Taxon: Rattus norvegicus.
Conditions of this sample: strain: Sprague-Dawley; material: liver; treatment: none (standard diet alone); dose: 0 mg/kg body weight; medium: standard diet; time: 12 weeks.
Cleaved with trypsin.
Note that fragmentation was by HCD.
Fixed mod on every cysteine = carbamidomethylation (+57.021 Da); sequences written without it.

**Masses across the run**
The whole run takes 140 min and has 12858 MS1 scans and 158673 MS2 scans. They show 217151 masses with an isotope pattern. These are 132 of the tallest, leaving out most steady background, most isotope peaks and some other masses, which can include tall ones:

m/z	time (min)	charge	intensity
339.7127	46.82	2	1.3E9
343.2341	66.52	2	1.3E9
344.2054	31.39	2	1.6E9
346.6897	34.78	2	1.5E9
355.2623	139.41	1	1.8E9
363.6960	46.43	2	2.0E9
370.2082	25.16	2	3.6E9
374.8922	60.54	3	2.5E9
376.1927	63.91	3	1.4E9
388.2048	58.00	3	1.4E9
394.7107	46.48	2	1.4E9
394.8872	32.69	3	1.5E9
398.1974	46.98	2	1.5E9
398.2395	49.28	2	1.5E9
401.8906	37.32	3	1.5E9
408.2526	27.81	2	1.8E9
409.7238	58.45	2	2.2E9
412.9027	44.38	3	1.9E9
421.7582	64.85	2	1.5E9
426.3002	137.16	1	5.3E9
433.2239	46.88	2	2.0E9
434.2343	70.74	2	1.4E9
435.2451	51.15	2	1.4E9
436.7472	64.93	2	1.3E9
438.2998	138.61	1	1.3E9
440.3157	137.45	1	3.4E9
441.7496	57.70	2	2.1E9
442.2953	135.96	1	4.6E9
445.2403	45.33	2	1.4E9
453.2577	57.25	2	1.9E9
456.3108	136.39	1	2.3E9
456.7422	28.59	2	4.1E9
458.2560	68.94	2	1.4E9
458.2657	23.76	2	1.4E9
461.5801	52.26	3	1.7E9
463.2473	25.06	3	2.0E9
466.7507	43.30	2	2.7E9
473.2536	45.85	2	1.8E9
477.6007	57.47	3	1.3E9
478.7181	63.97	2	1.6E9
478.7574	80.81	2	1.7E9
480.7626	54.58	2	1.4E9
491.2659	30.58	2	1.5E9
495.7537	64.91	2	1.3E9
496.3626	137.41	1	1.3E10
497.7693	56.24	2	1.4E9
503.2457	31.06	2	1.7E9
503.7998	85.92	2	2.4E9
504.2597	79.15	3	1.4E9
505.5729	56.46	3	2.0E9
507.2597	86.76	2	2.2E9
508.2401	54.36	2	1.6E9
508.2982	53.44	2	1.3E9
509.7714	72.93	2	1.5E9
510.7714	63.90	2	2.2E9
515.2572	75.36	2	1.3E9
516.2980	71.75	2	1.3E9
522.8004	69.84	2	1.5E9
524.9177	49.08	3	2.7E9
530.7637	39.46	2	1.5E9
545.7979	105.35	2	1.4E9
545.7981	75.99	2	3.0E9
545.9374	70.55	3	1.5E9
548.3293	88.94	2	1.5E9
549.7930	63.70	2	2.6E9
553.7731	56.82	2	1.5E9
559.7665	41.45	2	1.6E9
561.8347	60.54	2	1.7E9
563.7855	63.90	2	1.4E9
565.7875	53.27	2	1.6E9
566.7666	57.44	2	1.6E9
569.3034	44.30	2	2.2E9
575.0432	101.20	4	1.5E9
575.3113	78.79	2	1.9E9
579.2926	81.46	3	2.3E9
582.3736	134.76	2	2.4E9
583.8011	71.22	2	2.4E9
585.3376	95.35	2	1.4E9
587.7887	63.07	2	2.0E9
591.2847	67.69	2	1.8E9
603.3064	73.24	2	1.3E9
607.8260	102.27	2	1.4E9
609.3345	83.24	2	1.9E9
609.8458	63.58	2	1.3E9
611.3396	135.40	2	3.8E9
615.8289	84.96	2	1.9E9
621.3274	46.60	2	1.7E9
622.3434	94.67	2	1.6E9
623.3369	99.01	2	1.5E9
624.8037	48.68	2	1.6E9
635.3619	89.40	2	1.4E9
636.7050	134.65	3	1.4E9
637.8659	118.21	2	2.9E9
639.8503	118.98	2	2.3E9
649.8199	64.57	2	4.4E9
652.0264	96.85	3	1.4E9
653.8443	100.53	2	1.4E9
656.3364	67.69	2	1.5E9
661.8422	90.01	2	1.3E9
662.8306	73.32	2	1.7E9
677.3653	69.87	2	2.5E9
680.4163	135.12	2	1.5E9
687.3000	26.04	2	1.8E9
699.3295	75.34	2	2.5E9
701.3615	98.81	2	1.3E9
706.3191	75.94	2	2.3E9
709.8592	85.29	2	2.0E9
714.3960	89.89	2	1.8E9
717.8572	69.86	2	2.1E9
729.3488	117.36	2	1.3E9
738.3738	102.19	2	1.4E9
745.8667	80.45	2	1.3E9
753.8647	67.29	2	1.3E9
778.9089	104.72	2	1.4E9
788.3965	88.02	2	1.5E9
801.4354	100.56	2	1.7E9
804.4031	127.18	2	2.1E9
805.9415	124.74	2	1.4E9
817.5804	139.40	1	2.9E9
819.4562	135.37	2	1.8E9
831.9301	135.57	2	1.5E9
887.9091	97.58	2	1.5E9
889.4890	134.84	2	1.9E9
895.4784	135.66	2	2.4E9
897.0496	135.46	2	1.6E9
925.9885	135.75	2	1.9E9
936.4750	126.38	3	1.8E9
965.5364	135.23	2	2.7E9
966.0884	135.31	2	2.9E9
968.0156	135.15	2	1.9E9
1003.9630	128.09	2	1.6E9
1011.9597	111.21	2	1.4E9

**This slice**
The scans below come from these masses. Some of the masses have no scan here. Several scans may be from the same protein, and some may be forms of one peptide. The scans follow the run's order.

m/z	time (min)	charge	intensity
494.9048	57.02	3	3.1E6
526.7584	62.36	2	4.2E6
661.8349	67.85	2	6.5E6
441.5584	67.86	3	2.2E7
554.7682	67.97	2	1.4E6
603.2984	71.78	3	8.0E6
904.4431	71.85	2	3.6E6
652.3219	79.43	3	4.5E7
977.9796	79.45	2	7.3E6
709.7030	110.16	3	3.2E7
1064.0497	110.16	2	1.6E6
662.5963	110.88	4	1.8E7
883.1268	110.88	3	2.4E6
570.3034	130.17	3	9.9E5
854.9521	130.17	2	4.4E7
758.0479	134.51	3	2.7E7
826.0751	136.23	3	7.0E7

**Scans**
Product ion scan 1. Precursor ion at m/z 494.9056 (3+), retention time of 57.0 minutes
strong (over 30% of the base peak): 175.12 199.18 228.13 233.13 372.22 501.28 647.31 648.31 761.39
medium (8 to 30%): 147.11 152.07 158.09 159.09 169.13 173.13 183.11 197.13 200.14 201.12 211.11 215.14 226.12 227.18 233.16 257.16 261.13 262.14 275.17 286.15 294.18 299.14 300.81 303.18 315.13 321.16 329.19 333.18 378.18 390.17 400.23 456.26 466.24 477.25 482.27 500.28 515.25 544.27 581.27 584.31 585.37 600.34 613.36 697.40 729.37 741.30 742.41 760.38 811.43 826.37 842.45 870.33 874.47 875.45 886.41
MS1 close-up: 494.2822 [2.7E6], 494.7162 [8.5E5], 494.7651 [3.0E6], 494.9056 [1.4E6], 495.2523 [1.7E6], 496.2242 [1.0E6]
Candidate: RELTLECDYQR [almost certain]
From: Atypical kinase COQ8A, mitochondrial (Coq8a, Q5BJQ0)
Matched peaks: y1+ at 175.12; y2+ at 303.18; y3+ at 466.24; y4+ at 581.27; y5+ at 741.30; y6+ at 870.33; b2+ at 286.15; b4+ at 500.28; b5+ at 613.36; b6+ at 742.41; y1-NH3+ at 158.09; b4-H2O+ at 482.27; a5+ at 585.37
Probably co-isolated: LNIM[Oxidation]TAGPR, charge 2, m/z 494.77; its peaks: b2+ at 228.13; y3+ at 329.19; y4+ at 400.23; y5+ at 501.28; y6+ at 648.31

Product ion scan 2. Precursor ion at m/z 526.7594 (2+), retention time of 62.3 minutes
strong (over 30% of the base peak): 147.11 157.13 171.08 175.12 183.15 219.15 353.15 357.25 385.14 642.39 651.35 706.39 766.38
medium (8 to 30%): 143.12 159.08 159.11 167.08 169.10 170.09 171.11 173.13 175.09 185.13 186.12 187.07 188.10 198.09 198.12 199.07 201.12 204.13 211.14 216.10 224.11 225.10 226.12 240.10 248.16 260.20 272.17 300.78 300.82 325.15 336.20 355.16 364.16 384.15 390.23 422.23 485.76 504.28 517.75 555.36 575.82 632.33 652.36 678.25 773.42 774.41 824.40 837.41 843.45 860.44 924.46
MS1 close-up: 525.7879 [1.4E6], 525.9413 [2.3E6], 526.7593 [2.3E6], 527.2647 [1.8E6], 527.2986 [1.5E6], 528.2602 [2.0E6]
Candidate: QSADFM[Oxidation]PLK [almost certain]
From: Atypical kinase COQ8A, mitochondrial (Coq8a, Q5BJQ0)
Matched peaks: y1+ at 147.11; y2+ at 260.20; y3+ at 357.25; y4+ at 504.28; y5+ at 651.35; y6+ at 766.38; y7+ at 837.41; b2+ at 216.10; y7-CH4SO+ at 773.42; y8-CH4SO+ at 860.44; b2-H2O+ at 198.09; b2-NH3+ at 199.07; b4-H2O+ at 384.15; b4-NH3+ at 385.14; b6-H2O+ at 678.25; a2+ at 188.10; prec-H2O++ at 517.75

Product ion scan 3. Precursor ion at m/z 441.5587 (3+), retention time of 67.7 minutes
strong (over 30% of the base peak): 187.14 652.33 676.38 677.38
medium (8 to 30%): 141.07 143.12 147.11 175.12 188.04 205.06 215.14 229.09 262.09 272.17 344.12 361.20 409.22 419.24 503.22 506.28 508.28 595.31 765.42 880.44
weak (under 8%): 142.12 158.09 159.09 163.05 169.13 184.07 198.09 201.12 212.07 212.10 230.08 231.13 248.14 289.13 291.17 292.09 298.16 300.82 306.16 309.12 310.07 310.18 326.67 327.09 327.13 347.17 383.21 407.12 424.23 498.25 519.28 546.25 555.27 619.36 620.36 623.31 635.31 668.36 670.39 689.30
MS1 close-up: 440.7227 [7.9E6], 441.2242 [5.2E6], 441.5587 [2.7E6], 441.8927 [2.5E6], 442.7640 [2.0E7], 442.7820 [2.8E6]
Candidate: TLNNDLGPHWR [almost certain]
From: Atypical kinase COQ8A, mitochondrial (Coq8a, Q5BJQ0)
Matched peaks: y1+ at 175.12; y2+ at 361.20; y3+ at 498.25; y4+ at 595.31; y4++ at 298.16; y5+ at 652.33; y5++ at 326.67; y6+ at 765.42; y6++ at 383.21; y7+ at 880.44; b2+ at 215.14; y1-NH3+ at 158.09; y5-NH3+ at 635.31; y9-NH3++ at 546.25; a2+ at 187.14; internal-NND at 344.12; imm. W at 159.09
Probably co-isolated: GM[Oxidation]GLSLMR, charge 2, m/z 440.72; its peaks: b2+ at 205.06; b3+ at 262.09; y2+ at 306.16; y3+ at 419.24; y4+ at 506.28; y5+ at 619.36; y6+ at 676.38

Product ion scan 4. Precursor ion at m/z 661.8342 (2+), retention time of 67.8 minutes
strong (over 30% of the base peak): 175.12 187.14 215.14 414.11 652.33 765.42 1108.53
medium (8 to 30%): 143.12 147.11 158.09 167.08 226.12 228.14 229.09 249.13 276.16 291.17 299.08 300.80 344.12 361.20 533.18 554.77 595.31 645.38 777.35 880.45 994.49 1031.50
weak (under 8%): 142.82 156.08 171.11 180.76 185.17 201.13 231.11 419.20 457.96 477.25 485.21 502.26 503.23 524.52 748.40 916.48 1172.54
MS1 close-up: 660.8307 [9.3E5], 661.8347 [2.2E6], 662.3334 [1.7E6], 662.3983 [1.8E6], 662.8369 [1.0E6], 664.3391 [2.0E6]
Same neutral mass as scan 3, in a different charge state and at about the same time. Shared peaks include that scan's b2+, y1+, y2+, y4+, y5+, y6+ and y7+.
Candidate: TLNNDLGPHWR [almost certain]
From: Atypical kinase COQ8A, mitochondrial (Coq8a, Q5BJQ0)
Matched peaks: y1+ at 175.12; y2+ at 361.20; y4+ at 595.31; y5+ at 652.33; y6+ at 765.42; y7+ at 880.45; y8+ at 994.49; y9+ at 1108.53; y9++ at 554.77; b2+ at 215.14; y1-NH3+ at 158.09; y6-NH3+ at 748.40; a2+ at 187.14; internal-LG-CO at 143.12; internal-LG at 171.11; internal-LN at 228.14; internal-NN at 229.09; internal-NND at 344.12

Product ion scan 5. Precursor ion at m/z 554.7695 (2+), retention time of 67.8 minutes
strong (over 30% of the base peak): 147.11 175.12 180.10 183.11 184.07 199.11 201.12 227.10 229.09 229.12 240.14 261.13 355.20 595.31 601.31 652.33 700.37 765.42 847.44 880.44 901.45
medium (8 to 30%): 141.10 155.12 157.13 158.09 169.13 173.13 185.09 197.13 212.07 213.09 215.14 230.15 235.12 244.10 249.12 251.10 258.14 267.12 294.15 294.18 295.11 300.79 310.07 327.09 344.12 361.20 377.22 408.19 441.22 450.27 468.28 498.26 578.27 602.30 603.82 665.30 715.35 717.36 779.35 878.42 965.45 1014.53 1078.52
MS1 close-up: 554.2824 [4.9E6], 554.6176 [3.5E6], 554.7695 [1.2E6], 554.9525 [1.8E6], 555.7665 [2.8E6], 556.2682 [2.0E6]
Relative to scan 4, this peptide measures about 214.13 Da lighter. The peaks in common include that scan's y1+, y2+, y4+, y5+, y6+ and y7+.
Candidate: NNDLGPHWR [almost certain]
From: Atypical kinase COQ8A, mitochondrial (Coq8a, Q5BJQ0)
Matched peaks: y1+ at 175.12; y2+ at 361.20; y3+ at 498.26; y4+ at 595.31; y5+ at 652.33; y6+ at 765.42; y7+ at 880.44; b2+ at 229.09; b3+ at 344.12; y1-NH3+ at 158.09; b2-NH3+ at 212.07; b3-NH3+ at 327.09

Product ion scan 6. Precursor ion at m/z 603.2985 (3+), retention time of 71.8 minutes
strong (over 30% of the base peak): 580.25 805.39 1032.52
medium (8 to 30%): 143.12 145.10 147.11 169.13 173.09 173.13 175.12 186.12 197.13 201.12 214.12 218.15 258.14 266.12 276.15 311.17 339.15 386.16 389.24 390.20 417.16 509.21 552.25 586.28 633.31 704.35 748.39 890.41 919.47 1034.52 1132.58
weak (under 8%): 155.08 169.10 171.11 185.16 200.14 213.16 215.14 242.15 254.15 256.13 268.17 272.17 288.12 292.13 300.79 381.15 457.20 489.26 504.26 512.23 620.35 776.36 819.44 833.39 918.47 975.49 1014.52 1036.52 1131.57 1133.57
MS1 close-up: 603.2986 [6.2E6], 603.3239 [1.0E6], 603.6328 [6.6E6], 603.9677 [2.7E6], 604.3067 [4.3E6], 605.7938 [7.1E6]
Candidate: HQDQAPVGGLTAEDIEK [almost certain]
From: Atypical kinase COQ8A, mitochondrial (Coq8a, Q5BJQ0)
Matched peaks: y1+ at 147.11; y2+ at 276.15; y3+ at 389.24; y4+ at 504.26; y5+ at 633.31; y6+ at 704.35; y7+ at 805.39; y8+ at 918.47; y9+ at 975.49; y10+ at 1032.52; y11+ at 1131.57; b2+ at 266.12; b3+ at 381.15; b4+ at 509.21; b5+ at 580.25; b6++ at 339.15; b7+ at 776.36; b8+ at 833.39; b9+ at 890.41; y2-H2O+ at 258.14; y10-H2O+ at 1014.52; a5+ at 552.25; internal-GL-CO at 143.12; internal-TA-CO at 145.10; internal-TA-H2O at 155.08; internal-AP at 169.10; internal-PV-CO at 169.13; internal-GL at 171.11; internal-TA at 173.09; internal-PV at 197.13; internal-VGG at 214.12; internal-LT at 215.14; internal-PVG at 254.15; internal-APV at 268.17; internal-PVGG at 311.17; internal-TAED at 417.16

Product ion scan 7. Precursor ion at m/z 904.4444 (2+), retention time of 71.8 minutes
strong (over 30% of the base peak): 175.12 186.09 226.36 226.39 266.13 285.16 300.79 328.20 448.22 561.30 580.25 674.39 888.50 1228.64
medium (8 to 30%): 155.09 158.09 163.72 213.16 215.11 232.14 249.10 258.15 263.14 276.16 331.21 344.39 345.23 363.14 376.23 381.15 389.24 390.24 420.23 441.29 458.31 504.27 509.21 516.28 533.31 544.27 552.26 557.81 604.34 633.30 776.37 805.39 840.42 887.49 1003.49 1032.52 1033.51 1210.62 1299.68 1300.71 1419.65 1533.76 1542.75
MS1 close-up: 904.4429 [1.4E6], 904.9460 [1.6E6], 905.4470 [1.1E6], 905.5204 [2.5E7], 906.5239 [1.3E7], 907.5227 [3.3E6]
The same neutral mass as scan 6, at another charge and at about the same time. Shared peaks include scan 6's b5+, b7+, y2+, y3+, y4+, y5+, y7+ and y10+.
Candidate: HQDQAPVGGLTAEDIEK [almost certain]
From: Atypical kinase COQ8A, mitochondrial (Coq8a, Q5BJQ0)
Matched peaks: y2+ at 276.16; y3+ at 389.24; y4+ at 504.27; y5+ at 633.30; y7+ at 805.39; y10+ at 1032.52; y12+ at 1228.64; y13+ at 1299.68; y15+ at 1542.75; b2+ at 266.13; b3+ at 381.15; b4+ at 509.21; b5+ at 580.25; b7+ at 776.37; b10+ at 1003.49; b14+ at 1419.65; y2-H2O+ at 258.15; y12-H2O+ at 1210.62; b2-NH3+ at 249.10; b3-H2O+ at 363.14; a5+ at 552.26

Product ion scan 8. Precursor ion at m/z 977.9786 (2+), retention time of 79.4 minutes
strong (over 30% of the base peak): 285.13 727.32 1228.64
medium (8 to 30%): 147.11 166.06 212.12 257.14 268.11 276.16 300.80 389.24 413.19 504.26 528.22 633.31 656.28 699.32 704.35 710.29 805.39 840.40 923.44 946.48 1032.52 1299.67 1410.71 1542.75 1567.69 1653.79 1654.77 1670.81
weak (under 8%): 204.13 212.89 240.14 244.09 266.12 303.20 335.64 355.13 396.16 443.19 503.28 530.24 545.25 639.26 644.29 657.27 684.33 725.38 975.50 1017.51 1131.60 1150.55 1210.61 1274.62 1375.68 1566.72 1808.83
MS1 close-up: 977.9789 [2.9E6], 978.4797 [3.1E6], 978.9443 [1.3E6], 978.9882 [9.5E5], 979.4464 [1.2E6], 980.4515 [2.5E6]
Against scan 7, this peptide measures about 147.07 Da heavier. Recurring here: that scan's y3+, y4+, y5+, y7+, y10+, y12+, y13+ and y15+. Moved by the same mass: that scan's b2+ to 413.19 (b3+ here), b3+ to 528.22 (b4+ here), b4+ to 656.28 (b5+ here), b5+ to 727.32 (b6+ here), b7+ to 923.44 (b8+ here).
Candidate: FHQDQAPVGGLTAEDIEK [almost certain]
From: Atypical kinase COQ8A, mitochondrial (Coq8a, Q5BJQ0)
Matched peaks: y1+ at 147.11; y2+ at 276.16; y3+ at 389.24; y4+ at 504.26; y5+ at 633.31; y6+ at 704.35; y7+ at 805.39; y9+ at 975.50; y10+ at 1032.52; y11+ at 1131.60; y12+ at 1228.64; y13+ at 1299.67; y15+ at 1542.75; y16+ at 1670.81; b2+ at 285.13; b3+ at 413.19; b4+ at 528.22; b5+ at 656.28; b6+ at 727.32; b8+ at 923.44; b11+ at 1150.55; b15+ at 1566.72; b16++ at 840.40; b17+ at 1808.83; y14-NH3+ at 1410.71; y16-NH3+ at 1653.79; b5-NH3+ at 639.26; b6-NH3+ at 710.29; a2+ at 257.14; a6+ at 699.32; internal-QD at 244.09; internal-HQ at 266.12; internal-QDQA at 443.19

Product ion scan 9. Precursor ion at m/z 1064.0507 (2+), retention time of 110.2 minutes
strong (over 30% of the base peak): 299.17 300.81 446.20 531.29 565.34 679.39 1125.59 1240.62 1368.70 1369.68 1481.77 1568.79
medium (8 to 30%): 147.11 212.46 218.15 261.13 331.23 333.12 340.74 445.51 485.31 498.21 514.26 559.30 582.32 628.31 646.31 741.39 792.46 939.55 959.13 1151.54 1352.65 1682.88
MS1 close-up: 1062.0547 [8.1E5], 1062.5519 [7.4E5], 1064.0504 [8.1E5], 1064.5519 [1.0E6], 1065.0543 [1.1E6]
Candidate: LGQM[Oxidation]LSIQDDAFINPHLAK [almost certain]
From: Atypical kinase COQ8A, mitochondrial (Coq8a, Q5BJQ0)
Matched peaks: y1+ at 147.11; y2+ at 218.15; y3+ at 331.23; y5+ at 565.34; y6+ at 679.39; y7+ at 792.46; y8+ at 939.55; y10+ at 1125.59; y11+ at 1240.62; y12+ at 1368.70; y13+ at 1481.77; y13++ at 741.39; y14+ at 1568.79; b3+ at 299.17; b4+ at 446.20; b5+ at 559.30; b6+ at 646.31; b6-H2O+ at 628.31; a5+ at 531.29; internal-M[Oxidation]L at 261.13; internal-GQM[Oxidation] at 333.12

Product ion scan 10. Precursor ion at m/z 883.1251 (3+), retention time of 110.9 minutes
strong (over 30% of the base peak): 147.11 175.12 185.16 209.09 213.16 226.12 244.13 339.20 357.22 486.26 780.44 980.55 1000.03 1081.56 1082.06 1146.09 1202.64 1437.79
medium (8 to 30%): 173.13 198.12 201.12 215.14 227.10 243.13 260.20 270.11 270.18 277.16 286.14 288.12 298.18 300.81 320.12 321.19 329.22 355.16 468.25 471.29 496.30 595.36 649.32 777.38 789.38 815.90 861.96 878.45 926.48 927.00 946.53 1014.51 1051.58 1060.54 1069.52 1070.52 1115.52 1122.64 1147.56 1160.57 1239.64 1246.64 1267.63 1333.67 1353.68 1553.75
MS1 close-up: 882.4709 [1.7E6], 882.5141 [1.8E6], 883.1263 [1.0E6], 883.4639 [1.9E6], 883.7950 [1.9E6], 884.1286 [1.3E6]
Candidate: DKLEYFEERPFAAASIGQVHLAR [almost certain]
From: Atypical kinase COQ8A, mitochondrial (Coq8a, Q5BJQ0)
Matched peaks: y1+ at 175.12; y4+ at 496.30; y5+ at 595.36; y7+ at 780.44; y9+ at 980.55; y10+ at 1051.58; y11+ at 1122.64; y14+ at 1437.79; y16++ at 861.96; y17++ at 926.48; y18++ at 1000.03; y19++ at 1081.56; y20++ at 1146.09; y21++ at 1202.64; b2+ at 244.13; b3+ at 357.22; b4+ at 486.26; b5+ at 649.32; b2-H2O+ at 226.12; b2-NH3+ at 227.10; b3-H2O+ at 339.20; b4-H2O+ at 468.25; a3+ at 329.22; internal-SI-CO at 173.13; internal-SI at 201.12; internal-LE-CO at 215.14; internal-LE at 243.13; y19++ M+1 at 1082.06

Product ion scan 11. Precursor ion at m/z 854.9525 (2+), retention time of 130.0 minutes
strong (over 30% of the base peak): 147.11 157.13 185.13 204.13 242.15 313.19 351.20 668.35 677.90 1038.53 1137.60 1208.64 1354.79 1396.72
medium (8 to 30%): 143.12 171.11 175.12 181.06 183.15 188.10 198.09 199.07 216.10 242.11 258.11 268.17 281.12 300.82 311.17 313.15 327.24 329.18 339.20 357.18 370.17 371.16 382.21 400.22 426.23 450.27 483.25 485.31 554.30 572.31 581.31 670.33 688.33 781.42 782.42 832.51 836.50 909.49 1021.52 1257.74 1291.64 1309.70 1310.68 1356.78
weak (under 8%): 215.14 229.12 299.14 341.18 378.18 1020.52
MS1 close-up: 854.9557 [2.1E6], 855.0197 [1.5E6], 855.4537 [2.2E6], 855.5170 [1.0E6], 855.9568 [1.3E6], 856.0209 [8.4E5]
Candidate: ALQSTAVEQISMVFGK [almost certain]
From: Atypical kinase COQ8A, mitochondrial (Coq8a, Q5BJQ0)
Matched peaks: y1+ at 147.11; y2+ at 204.13; y3+ at 351.20; y4+ at 450.27; y5+ at 581.31; y6+ at 668.35; y7+ at 781.42; y8+ at 909.49; y9+ at 1038.53; y10+ at 1137.60; y11+ at 1208.64; y12+ at 1309.70; y13+ at 1396.72; b2+ at 185.13; b3+ at 313.19; b4+ at 400.22; b6+ at 572.31; y9-H2O+ at 1020.52; y9-NH3+ at 1021.52; b4-H2O+ at 382.21; b5-H2O+ at 483.25; b6-H2O+ at 554.30; b8-H2O+ at 782.42; a2+ at 157.13; internal-AV-CO at 143.12; internal-AV at 171.11; internal-QS-CO at 188.10; internal-QS-H2O at 198.09; internal-QS at 216.10; internal-VE at 229.12; internal-LQ at 242.15; internal-EQ at 258.11; internal-LQS-H2O at 311.17; internal-LQS at 329.18; internal-VEQ at 357.18

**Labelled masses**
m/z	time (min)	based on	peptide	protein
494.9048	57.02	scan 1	RELTLECDYQR	Coq8a
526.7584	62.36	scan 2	QSADFM[Oxidation]PLK	Coq8a
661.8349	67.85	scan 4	TLNNDLGPHWR	Coq8a
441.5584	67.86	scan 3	TLNNDLGPHWR	Coq8a
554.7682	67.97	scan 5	NNDLGPHWR	Coq8a
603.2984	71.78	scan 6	HQDQAPVGGLTAEDIEK	Coq8a
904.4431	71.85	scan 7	HQDQAPVGGLTAEDIEK	Coq8a
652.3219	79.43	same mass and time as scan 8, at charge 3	FHQDQAPVGGLTAEDIEK	Coq8a
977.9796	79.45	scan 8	FHQDQAPVGGLTAEDIEK	Coq8a
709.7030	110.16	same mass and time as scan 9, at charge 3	LGQM[Oxidation]LSIQDDAFINPHLAK	Coq8a
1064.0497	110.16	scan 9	LGQM[Oxidation]LSIQDDAFINPHLAK	Coq8a
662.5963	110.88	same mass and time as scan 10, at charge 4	DKLEYFEERPFAAASIGQVHLAR	Coq8a
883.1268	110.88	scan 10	DKLEYFEERPFAAASIGQVHLAR	Coq8a
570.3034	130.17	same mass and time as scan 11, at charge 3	ALQSTAVEQISMVFGK	Coq8a
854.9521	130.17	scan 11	ALQSTAVEQISMVFGK	Coq8a
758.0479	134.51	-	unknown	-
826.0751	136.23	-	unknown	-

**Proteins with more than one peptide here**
- Scans 1, 2, 3, 4, 5, 6, 7, 8, 9, 10 and 11: 9 peptides of Atypical kinase COQ8A, mitochondrial (Coq8a, Q5BJQ0). These scans cover residues 42-57, 164-181, 278-296, 303-311, 316-349 and 401-411 of its 649 residues.